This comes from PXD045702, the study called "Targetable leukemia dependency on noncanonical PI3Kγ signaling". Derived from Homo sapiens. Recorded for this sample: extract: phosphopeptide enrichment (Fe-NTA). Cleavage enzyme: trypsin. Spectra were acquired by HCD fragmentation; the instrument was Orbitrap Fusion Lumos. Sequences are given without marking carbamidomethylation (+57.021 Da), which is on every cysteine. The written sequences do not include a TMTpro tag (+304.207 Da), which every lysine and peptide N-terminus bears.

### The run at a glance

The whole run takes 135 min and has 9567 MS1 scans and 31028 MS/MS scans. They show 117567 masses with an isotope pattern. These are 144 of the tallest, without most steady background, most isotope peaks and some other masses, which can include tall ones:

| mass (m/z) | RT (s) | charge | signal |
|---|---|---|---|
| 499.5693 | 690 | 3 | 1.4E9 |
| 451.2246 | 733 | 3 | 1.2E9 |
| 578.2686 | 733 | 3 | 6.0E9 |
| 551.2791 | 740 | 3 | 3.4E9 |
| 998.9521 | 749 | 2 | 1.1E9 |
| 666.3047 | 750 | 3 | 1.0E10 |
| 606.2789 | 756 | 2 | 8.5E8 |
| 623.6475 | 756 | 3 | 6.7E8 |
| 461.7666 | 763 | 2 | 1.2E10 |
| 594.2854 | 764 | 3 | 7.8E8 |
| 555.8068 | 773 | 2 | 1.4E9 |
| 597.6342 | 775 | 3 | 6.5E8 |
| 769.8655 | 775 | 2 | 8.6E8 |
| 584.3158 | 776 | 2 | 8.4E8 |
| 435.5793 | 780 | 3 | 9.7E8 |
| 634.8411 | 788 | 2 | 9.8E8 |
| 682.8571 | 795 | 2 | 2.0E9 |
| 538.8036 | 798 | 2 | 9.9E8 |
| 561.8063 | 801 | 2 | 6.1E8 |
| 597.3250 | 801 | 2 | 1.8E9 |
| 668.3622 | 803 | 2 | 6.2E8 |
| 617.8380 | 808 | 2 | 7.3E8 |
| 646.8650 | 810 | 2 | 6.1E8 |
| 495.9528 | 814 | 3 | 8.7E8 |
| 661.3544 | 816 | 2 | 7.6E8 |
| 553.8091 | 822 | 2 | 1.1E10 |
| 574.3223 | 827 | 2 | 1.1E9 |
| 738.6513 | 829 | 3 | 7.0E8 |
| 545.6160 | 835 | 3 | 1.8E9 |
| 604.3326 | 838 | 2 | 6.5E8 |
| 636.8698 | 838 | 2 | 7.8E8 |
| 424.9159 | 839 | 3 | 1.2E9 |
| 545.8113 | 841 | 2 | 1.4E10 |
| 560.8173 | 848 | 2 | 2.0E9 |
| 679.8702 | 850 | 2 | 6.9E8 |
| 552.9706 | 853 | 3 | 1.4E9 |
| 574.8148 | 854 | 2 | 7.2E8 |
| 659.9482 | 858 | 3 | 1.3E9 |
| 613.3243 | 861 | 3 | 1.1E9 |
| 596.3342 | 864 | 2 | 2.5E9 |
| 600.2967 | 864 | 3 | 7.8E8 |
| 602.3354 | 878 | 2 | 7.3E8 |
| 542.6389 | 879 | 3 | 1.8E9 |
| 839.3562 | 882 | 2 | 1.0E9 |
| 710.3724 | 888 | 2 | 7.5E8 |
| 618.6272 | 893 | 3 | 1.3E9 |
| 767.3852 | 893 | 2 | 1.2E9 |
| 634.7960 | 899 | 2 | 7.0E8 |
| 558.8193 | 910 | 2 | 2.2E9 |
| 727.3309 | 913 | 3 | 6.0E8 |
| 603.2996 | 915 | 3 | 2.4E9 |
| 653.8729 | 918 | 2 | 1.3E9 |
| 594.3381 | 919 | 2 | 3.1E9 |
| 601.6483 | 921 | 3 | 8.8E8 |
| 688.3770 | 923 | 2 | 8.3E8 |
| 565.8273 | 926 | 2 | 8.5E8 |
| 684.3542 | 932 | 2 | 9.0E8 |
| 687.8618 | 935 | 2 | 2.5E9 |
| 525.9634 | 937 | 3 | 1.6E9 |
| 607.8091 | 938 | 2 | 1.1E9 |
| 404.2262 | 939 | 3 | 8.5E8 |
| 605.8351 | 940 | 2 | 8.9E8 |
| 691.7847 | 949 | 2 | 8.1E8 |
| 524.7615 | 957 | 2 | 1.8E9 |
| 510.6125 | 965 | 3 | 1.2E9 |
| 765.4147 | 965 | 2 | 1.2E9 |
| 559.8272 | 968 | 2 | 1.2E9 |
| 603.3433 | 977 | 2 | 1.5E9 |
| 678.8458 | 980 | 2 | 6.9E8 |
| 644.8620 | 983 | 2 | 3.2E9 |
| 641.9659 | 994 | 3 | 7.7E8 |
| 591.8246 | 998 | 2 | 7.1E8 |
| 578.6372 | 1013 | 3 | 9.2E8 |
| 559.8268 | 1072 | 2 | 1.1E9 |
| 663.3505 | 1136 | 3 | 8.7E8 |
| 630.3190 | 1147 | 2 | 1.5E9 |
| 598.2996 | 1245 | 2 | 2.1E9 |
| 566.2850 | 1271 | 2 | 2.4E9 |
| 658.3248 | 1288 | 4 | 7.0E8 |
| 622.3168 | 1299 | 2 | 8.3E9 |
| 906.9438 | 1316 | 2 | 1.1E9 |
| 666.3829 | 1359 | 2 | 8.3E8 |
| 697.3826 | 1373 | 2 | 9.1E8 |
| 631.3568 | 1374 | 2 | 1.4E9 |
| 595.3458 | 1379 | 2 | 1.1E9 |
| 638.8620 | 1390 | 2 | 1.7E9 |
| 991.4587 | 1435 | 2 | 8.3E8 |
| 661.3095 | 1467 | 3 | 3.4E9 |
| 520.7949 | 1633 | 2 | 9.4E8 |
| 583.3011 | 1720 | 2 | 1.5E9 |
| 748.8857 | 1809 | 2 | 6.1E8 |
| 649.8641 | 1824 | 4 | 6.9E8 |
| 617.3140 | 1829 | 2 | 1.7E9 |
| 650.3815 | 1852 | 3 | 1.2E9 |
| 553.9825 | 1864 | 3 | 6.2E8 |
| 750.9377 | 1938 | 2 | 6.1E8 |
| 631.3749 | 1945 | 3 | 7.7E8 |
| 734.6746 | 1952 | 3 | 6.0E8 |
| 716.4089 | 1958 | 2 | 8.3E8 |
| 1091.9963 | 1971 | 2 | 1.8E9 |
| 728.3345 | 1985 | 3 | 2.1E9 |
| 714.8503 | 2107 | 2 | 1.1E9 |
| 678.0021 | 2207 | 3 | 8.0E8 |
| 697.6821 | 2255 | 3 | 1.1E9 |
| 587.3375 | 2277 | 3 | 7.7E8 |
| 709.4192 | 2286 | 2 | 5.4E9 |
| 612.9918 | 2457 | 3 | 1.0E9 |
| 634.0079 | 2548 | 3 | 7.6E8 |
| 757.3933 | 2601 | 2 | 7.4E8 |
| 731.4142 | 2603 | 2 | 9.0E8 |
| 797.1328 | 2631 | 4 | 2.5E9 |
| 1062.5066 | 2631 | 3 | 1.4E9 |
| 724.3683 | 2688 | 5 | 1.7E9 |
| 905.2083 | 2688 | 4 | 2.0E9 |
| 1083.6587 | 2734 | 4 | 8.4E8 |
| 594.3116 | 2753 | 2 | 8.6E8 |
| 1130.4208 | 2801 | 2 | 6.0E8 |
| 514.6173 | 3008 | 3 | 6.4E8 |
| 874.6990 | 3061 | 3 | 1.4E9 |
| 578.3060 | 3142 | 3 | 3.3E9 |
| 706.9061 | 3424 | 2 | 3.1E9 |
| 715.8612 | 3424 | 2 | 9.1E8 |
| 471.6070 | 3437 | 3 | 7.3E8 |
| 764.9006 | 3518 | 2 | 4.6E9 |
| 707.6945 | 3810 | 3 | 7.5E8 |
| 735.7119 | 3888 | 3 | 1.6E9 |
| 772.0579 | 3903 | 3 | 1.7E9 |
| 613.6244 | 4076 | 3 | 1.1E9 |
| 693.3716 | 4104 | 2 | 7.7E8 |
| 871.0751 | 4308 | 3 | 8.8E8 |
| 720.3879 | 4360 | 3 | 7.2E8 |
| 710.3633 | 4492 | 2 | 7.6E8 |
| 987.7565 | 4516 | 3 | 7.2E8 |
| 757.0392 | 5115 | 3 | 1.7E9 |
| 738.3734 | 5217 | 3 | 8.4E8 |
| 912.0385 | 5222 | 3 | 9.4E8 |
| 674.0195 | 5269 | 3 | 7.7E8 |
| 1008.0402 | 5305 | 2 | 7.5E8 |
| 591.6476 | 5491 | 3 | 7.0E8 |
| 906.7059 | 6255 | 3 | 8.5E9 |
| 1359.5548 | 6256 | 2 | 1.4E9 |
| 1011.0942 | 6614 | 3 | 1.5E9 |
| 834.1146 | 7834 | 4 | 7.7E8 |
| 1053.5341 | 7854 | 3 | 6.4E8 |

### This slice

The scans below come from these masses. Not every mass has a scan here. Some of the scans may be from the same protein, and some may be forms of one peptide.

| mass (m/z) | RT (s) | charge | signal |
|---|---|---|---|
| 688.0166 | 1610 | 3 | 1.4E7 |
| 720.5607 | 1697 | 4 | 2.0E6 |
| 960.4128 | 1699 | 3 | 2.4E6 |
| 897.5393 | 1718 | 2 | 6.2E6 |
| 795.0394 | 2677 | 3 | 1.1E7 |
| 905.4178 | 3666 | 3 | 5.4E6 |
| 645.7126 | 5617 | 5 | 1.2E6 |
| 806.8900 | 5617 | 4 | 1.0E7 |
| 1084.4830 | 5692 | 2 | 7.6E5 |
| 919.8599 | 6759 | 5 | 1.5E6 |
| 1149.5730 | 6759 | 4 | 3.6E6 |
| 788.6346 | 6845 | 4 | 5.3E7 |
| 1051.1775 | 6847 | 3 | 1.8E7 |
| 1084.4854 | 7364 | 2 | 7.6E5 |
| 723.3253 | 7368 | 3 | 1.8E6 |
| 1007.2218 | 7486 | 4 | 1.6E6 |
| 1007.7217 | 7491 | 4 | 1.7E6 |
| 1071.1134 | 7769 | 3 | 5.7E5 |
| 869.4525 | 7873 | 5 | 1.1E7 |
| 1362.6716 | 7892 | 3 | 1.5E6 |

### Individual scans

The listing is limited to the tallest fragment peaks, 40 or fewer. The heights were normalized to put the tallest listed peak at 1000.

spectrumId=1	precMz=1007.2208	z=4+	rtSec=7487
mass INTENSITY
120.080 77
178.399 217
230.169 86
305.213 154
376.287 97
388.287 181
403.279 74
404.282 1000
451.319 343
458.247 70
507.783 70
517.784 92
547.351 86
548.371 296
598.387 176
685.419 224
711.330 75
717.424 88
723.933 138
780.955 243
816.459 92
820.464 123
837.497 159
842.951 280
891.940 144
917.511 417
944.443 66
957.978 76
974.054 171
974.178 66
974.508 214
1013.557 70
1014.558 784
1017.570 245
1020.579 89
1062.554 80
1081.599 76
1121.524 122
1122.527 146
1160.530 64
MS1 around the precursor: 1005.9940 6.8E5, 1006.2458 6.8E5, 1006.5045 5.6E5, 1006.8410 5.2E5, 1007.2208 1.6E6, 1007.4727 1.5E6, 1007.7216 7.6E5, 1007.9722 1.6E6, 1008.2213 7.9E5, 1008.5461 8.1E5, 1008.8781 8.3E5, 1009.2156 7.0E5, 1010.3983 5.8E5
Annotated peaks: 120.080 (immonium F) | 305.213 (tag ion) | 376.287 (a1) | 404.282 (b1) | 451.319 (y1) | 507.783 (y6 2+) | 547.351 (NK internal) | 598.387 (y2) | 685.419 (y3) | 717.424 (b4-H3PO4) | 723.933 (y7 2+) | 780.955 (y8 2+) | 816.459 (y4) | 820.464 (CLNK internal) | 837.497 (y9 2+) | 917.511 (y5) | 944.443 (b5) | 974.054 (y11 2+) | 1014.558 (y6) | 1017.570 (y12 2+) | 1081.599 (y13 2+) | 1160.530 (b7-H3PO4)
Peptide call: VPS(+79.97)FES(+79.97)FEDDCSQSLCLNKPTMSFK
Conf.: 0.75
Alternatives: VPS(+79.97)FESFEDDCS(+79.97)QSLCLNKPTMSFK, probability 0.20
Localization is not certain.
Protein: Protein C-ets-2 (ETS2, P15036)

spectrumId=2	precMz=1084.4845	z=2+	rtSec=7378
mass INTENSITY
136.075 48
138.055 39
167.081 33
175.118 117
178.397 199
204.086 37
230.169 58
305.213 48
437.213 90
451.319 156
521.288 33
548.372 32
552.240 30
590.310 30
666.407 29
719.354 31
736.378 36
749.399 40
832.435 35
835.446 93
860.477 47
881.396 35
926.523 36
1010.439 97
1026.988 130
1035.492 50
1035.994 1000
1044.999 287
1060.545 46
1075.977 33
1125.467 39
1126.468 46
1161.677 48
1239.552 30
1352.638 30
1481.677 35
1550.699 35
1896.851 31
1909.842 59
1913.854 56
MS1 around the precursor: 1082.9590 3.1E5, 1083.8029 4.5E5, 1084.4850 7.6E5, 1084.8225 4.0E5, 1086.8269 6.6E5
Annotated peaks: 175.118 (y1) | 305.213 (tag ion) | 437.213 (y3) | 521.288 (b2) | 552.240 (y4) | 590.310 (b3-H3PO4) | 719.354 (b4-H3PO4) | 832.435 (b5-H3PO4) | 881.396 (y7) | 1010.439 (y8) | 1035.492 (parent-H3PO4 2+) | 1060.545 (b7-H3PO4) | 1075.977 (parent-NH3 2+) | 1125.467 (y9) | 1126.468 (y9 M+1)
Peptide call: SES(+79.97)ELIDELSEDFDR
Conf.: 0.95
Protein: Calpastatin (CAST, P20810)

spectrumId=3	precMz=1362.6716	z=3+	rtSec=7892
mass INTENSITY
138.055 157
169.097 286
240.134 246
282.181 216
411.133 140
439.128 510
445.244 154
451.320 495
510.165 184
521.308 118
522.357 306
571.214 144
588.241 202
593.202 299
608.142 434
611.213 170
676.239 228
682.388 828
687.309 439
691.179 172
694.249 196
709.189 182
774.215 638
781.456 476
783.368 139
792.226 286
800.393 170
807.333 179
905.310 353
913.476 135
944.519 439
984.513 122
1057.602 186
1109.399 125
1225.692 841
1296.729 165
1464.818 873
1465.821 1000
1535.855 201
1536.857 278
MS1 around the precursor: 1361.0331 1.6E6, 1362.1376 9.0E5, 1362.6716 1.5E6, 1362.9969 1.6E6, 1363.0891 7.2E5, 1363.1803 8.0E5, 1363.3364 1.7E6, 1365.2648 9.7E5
Annotated peaks: -
Peptide call: no peptide assigned

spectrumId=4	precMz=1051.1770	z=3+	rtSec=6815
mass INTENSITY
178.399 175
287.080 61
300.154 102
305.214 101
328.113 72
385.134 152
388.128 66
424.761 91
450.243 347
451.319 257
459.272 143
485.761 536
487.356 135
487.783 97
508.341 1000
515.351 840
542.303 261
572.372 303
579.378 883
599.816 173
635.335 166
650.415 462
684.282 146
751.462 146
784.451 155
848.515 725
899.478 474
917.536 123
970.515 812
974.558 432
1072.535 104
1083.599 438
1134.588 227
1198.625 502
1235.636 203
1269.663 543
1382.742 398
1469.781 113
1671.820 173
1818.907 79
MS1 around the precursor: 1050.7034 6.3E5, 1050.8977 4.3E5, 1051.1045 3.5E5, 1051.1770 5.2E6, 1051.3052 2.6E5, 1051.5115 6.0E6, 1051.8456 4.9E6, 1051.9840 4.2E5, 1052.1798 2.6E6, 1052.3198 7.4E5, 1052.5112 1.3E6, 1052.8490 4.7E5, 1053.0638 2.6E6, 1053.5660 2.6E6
Annotated peaks: 300.154 (DAI internal) | 305.214 (tag ion) | 328.113 (PDD internal) | 385.134 (GPDD internal) | 424.761 (y6 2+) | 451.319 (y1) | 459.272 (y7-H3PO4 2+) | 487.356 (a2) | 487.783 (y8-H3PO4 2+) | 508.341 (y2) | 515.351 (b2) | 572.372 (b3) | 579.378 (y3) | 650.415 (y4) | 751.462 (y5) | 784.451 (b5) | 848.515 (y6) | 899.478 (b6) | 917.536 (y7-H3PO4) | 970.515 (b7) | 974.558 (y8-H3PO4) | 1072.535 (y8) | 1083.599 (b8) | 1134.588 (y9-H3PO4) | 1198.625 (b9) | 1235.636 (y10-H3PO4) | 1269.663 (b10) | 1382.742 (b11) | 1469.781 (b12) | 1818.907 (b15)
Peptide call: PIGPDDAIDALSSDFTCGS(+79.97)PTAAGK
Conf.: 0.99
Protein: Calpastatin (CAST, P20810)

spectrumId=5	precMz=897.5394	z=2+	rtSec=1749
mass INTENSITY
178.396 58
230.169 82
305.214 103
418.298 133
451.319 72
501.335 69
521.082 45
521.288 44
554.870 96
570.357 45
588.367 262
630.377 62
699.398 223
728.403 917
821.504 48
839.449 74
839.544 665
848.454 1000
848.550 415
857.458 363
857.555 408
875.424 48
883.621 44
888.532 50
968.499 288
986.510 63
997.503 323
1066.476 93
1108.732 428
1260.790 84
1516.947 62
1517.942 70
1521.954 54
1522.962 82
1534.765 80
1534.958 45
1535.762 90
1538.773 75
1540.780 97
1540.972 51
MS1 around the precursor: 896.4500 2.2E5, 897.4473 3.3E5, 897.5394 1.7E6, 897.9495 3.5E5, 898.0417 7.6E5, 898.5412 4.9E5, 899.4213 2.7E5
Annotated peaks: 305.214 (tag ion) | 418.298 (b1) | 451.319 (y1) | 554.870 (y4 2+) | 588.367 (b3-H3PO4) | 848.550 (parent-H3PO4 2+) | 883.621 (y2) | 888.532 (parent-H2O 2+) | 1108.732 (y4)
Peptide call: LST(+79.97)PQKK
Conf.: 0.80
Alternatives: LS(+79.97)TPQKK, probability 0.15
Localization is not certain.
Protein: Protein phosphatase 1 regulatory subunit 14B (PPP1R14B, Q96C90) (or a close relative)

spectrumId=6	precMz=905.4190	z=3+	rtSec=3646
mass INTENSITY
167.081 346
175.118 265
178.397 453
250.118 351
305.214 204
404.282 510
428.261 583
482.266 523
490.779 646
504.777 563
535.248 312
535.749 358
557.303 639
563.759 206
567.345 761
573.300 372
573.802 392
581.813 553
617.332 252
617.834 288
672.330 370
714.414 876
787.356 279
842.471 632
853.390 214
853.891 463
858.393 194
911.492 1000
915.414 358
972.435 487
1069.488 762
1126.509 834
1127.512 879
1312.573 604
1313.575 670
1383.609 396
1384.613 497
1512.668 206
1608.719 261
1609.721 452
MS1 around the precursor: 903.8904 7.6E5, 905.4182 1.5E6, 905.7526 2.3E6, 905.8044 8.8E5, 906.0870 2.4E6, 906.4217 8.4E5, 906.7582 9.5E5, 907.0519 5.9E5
Annotated peaks: 175.118 (y1) | 305.214 (tag ion) | 404.282 (b1) | 428.261 (y4) | 535.248 (y11 2+) | 535.749 (y11 2+ M+1) | 557.303 (y5) | 563.759 (y12 2+) | 567.345 (b2) | 672.330 (y6) | 714.414 (b3) | 787.356 (y7) | 842.471 (b4) | 853.390 (y19 2+) | 858.393 (y8) | 911.492 (b5-H3PO4) | 915.414 (y9) | 972.435 (y10) | 1069.488 (y11) | 1126.509 (y12) | 1127.512 (y12 M+1) | 1312.573 (y14) | 1313.575 (y14 M+1) | 1383.609 (y15) | 1384.613 (y15 M+1) | 1608.719 (y18) | 1609.721 (y18 M+1)
Peptide call: VYFQS(+79.97)PPGAAGEGPGGADDEGPVR
Conf.: 0.99
Protein: Protein phosphatase 1 regulatory subunit 14B (PPP1R14B, Q96C90)

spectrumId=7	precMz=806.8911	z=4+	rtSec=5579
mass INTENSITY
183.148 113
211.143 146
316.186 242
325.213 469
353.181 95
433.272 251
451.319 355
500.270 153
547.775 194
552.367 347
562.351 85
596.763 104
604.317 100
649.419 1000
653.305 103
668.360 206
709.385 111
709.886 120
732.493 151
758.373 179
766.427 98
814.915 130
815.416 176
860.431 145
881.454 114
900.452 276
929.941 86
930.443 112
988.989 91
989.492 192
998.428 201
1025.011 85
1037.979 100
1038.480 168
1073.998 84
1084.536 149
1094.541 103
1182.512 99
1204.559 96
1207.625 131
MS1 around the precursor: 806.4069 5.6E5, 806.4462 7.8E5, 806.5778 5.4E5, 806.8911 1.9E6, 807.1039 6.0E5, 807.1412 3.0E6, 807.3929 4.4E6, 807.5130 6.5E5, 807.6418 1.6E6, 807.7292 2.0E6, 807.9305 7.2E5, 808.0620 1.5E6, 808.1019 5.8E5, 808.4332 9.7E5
Annotated peaks: 183.148 (IP-CO internal) | 211.143 (IP internal) | 325.213 (y3 2+) | 451.319 (y1) | 547.775 (b7-H3PO4 2+) | 552.367 (y2) | 596.763 (b7 2+) | 604.317 (b8-H3PO4 2+) | 649.419 (y3) | 653.305 (b8 2+) | 709.385 (b10-H3PO4 2+) | 709.886 (b10-H3PO4 2+ M+1) | 758.373 (b10 2+) | 814.915 (b11 2+) | 815.416 (b11 2+ M+1) | 860.431 (b5-H3PO4) | 929.941 (b13 2+) | 930.443 (b13 2+ M+1) | 988.989 (b15-H3PO4 2+) | 989.492 (b15-H3PO4 2+ M+1) | 1037.979 (b15 2+) | 1038.480 (b15 2+ M+1) | 1094.541 (b7-H3PO4) | 1207.625 (b8-H3PO4)
Peptide call: IEDS(+79.97)EPHIPLIDDTDAEDDAPTK
Conf.: 0.90
Protein: Plasma membrane calcium-transporting ATPase 1 (ATP2B1, P20020)

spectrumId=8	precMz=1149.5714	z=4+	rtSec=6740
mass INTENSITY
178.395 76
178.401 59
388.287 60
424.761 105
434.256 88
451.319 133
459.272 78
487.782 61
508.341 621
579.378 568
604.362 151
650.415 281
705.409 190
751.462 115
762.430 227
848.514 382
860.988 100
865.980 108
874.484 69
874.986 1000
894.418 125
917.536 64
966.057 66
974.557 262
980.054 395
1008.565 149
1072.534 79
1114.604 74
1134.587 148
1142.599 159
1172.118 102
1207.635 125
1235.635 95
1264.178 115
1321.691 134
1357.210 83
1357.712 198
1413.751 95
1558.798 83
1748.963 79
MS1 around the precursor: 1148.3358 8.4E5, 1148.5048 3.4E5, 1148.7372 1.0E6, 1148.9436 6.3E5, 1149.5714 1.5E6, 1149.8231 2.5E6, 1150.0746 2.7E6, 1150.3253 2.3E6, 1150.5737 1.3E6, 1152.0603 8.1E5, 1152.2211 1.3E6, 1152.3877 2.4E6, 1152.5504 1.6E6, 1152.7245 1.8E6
Relative to scan 4, the neutral mass is about 1443.75 Da heavier. Shared peaks include scan 4's y1, y2, y3, y4, y5, y6, y6 2+ and y8.
Annotated peaks: 424.761 (y6 2+) | 434.256 (b1) | 451.319 (y1) | 459.272 (y7-H3PO4 2+) | 487.782 (y8-H3PO4 2+) | 508.341 (y2) | 579.378 (y3) | 604.362 (b3) | 650.415 (y4) | 705.409 (b4) | 751.462 (y5) | 762.430 (b5) | 848.514 (y6) | 865.980 (b12-H2O 2+) | 874.986 (b12 2+) | 917.536 (y7-H3PO4) | 974.557 (y8-H3PO4) | 980.054 (b14 2+) | 1008.565 (b15 2+) | 1072.534 (y8) | 1114.604 (b17 2+) | 1134.587 (y9-H3PO4) | 1142.599 (b9) | 1172.118 (b18 2+) | 1207.635 (b19 2+) | 1235.635 (y10-H3PO4) | 1264.178 (b20 2+) | 1321.691 (b21 2+) | 1357.210 (b22 2+) | 1357.712 (b22 2+ M+1) | 1413.751 (b23 2+) | 1748.963 (b12)
Peptide call: EGITGPPADSSKPIGPDDAIDALSSDFTCGS(+79.97)PTAAGK
Conf.: 0.99
Protein: Calpastatin (CAST, P20810)

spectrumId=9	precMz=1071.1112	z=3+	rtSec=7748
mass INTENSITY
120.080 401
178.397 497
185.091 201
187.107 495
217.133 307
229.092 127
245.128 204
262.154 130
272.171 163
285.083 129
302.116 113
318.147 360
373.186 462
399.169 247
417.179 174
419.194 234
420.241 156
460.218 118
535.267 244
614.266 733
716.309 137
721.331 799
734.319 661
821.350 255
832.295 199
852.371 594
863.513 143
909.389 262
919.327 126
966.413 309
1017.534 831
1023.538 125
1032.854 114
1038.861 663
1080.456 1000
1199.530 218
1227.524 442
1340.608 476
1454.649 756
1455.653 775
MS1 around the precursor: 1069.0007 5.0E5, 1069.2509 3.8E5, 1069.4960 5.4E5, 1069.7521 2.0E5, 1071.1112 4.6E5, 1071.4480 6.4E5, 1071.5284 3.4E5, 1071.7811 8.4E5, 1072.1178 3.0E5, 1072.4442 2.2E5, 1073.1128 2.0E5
Annotated peaks: 120.080 (immonium F) | 185.091 (SP internal) | 187.107 (y2-H3PO4) | 217.133 (PF-CO internal) | 229.092 (GGN internal) | 245.128 (PF internal) | 285.083 (y2) | 318.147 (y3-H3PO4) | 373.186 (PFQ internal) | 417.179 (PSMT internal) | 419.194 (y4-H3PO4) | 420.241 (b1) | 460.218 (PFQS internal) | 535.267 (b2) | 721.331 (b4) | 734.319 (y7-H3PO4) | 821.350 (y8-H3PO4) | 832.295 (y7) | 852.371 (b5) | 909.389 (b6) | 919.327 (y8) | 966.413 (b7) | 1080.456 (b8) | 1199.530 (a9) | 1227.524 (b9) | 1340.608 (b10) | 1454.649 (b11) | 1455.653 (b11 M+1)
Peptide call: DDGEMGGNFLNPFQSESYSPSMTMS(+79.97)V
Conf.: 0.99
Protein: Single-stranded DNA-binding protein 2 (SSBP2, P81877)

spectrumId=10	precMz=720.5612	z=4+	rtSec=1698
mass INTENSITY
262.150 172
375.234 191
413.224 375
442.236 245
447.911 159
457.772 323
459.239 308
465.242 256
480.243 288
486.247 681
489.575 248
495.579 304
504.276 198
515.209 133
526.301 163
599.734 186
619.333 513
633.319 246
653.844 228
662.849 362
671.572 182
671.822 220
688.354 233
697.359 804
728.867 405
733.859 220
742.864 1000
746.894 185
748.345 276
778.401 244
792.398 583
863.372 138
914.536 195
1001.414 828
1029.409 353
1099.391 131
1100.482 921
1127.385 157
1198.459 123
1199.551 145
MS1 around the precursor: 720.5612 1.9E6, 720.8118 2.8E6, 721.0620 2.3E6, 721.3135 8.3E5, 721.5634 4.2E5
Annotated peaks: 262.150 (y2) | 375.234 (y3) | 413.224 (b8 3+) | 442.236 (b9 3+) | 457.772 (b5 2+) | 495.579 (b10 3+) | 504.276 (y4) | 526.301 (b6 2+) | 599.734 (y10-H3PO4 2+) | 619.333 (b8 2+) | 633.319 (y5) | 653.844 (b9-H2O 2+) | 662.849 (b9 2+) | 733.859 (b10-H2O 2+) | 742.864 (b10 2+) | 748.345 (y6) | 792.398 (b11 2+) | 863.372 (y7) | 914.536 (b5) | 1099.391 (y9-H3PO4) | 1198.459 (y10-H3PO4)
Peptide call: RLPQDHADSCVVS(+79.97)S(+79.97)DDEELSR
Conf.: 0.99
Protein: E3 ubiquitin-protein ligase RNF4 (RNF4, P78317)

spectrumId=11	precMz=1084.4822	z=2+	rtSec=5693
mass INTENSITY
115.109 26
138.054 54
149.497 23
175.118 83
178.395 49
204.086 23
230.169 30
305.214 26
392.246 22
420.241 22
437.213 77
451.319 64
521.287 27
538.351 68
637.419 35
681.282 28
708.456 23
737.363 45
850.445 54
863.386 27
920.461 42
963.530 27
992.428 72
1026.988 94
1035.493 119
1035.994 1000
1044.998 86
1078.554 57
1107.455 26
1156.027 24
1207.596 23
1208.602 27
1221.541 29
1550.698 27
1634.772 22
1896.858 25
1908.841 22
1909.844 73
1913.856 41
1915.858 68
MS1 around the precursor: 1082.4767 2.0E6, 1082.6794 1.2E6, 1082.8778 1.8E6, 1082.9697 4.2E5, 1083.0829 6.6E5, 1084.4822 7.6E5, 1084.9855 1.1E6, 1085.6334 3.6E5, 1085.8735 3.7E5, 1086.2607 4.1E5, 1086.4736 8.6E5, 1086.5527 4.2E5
The same precursor as scan 2, but 28 min earlier. A modification may sit on another residue here, which would move the fragments between the two sites. Shared peaks include that scan's b2, y1 and y3.
Annotated peaks: 175.118 (y1) | 305.214 (tag ion) | 392.246 (b1) | 437.213 (y3) | 521.287 (b2) | 681.282 (y5) | 737.363 (b4) | 850.445 (b5) | 863.386 (y7-H3PO4) | 963.530 (b6) | 992.428 (y8-H3PO4) | 1035.493 (parent-H3PO4 2+) | 1078.554 (b7) | 1107.455 (y9-H3PO4) | 1207.596 (b8) | 1208.602 (b8 M+1)
Peptide call: SESELIDELS(+79.97)EDFDR
Conf.: 0.99
Protein: Calpastatin (CAST, P20810)

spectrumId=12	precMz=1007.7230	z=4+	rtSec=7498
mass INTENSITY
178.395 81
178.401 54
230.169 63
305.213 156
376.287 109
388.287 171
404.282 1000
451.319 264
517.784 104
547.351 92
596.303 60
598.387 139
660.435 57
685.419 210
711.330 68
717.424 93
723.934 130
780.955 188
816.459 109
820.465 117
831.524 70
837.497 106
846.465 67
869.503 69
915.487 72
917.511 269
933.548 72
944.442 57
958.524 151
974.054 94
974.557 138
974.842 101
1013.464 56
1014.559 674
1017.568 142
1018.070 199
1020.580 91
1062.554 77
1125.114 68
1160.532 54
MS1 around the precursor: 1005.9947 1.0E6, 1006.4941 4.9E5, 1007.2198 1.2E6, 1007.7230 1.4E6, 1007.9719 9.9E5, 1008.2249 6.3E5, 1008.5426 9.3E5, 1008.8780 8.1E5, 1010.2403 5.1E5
Annotated peaks: 305.213 (tag ion) | 376.287 (a1) | 404.282 (b1) | 451.319 (y1) | 547.351 (NK internal) | 598.387 (y2) | 660.435 (LNK internal) | 685.419 (y3) | 717.424 (b4-H3PO4) | 723.934 (y7 2+) | 780.955 (y8 2+) | 816.459 (y4) | 820.465 (CLNK internal) | 837.497 (y9 2+) | 846.465 (b5-H3PO4) | 917.511 (y5) | 944.442 (b5) | 974.054 (y11 2+) | 974.557 (y11 2+ M+1) | 1013.464 (b6-H3PO4) | 1014.559 (y6) | 1017.568 (y12 2+) | 1018.070 (y12 2+ M+1) | 1125.114 (y14 2+) | 1160.532 (b7-H3PO4)
Peptide call: VPS(+79.97)FES(+79.97)FEDDCSQSLCLNKPTMSFK with an M+2 precursor
Conf.: 0.95
Protein: Protein C-ets-2 (ETS2, P15036)

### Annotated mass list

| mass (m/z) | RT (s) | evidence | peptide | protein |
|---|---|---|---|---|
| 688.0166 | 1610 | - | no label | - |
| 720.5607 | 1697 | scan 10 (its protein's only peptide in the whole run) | RLPQDHADSCVVS(+79.97)S(+79.97)DDEELSR | RNF4 (rests on one peptide) |
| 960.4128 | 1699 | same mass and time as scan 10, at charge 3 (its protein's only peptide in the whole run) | RLPQDHADSCVVS(+79.97)S(+79.97)DDEELSR | RNF4 (rests on one peptide) |
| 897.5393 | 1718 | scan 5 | LST(+79.97)PQKK (site uncertain) | PPP1R14B (or a close relative) |
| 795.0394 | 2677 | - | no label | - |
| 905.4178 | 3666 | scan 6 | VYFQS(+79.97)PPGAAGEGPGGADDEGPVR | PPP1R14B |
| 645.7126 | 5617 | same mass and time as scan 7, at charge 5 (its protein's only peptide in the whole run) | IEDS(+79.97)EPHIPLIDDTDAEDDAPTK | ATP2B1 (rests on one peptide) |
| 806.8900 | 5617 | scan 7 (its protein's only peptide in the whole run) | IEDS(+79.97)EPHIPLIDDTDAEDDAPTK | ATP2B1 (rests on one peptide) |
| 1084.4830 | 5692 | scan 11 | SESELIDELS(+79.97)EDFDR | CAST |
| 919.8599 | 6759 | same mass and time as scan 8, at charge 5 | EGITGPPADSSKPIGPDDAIDALSSDFTCGS(+79.97)PTAAGK | CAST |
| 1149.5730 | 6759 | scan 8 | EGITGPPADSSKPIGPDDAIDALSSDFTCGS(+79.97)PTAAGK | CAST |
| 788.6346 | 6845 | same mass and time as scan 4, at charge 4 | PIGPDDAIDALSSDFTCGS(+79.97)PTAAGK | CAST |
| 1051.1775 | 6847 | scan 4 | PIGPDDAIDALSSDFTCGS(+79.97)PTAAGK | CAST |
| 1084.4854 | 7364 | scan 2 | SES(+79.97)ELIDELSEDFDR | CAST |
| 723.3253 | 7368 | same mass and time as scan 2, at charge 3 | SES(+79.97)ELIDELSEDFDR | CAST |
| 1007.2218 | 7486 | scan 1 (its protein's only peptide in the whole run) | VPS(+79.97)FES(+79.97)FEDDCSQSLCLNKPTMSFK (site uncertain) | ETS2 (rests on one peptide) |
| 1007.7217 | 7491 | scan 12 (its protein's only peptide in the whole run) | VPS(+79.97)FES(+79.97)FEDDCSQSLCLNKPTMSFK with an M+2 precursor | ETS2 (rests on one peptide) |
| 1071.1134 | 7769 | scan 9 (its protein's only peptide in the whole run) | DDGEMGGNFLNPFQSESYSPSMTMS(+79.97)V | SSBP2 (rests on one peptide) |
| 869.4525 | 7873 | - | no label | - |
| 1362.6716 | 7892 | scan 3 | no label | - |

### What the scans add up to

- Scans 2, 4, 8 and 11: 3 peptides of Calpastatin (CAST, P20810). These scans cover residues 213-249 and 364-378 of its 708 residues.
- Scans 5 and 6: 2 peptides of Protein phosphatase 1 regulatory subunit 14B (PPP1R14B, Q96C90). These scans cover residues 28-51 and 141-147 of its 147 residues. 1 of the peptides could also come from a close relative.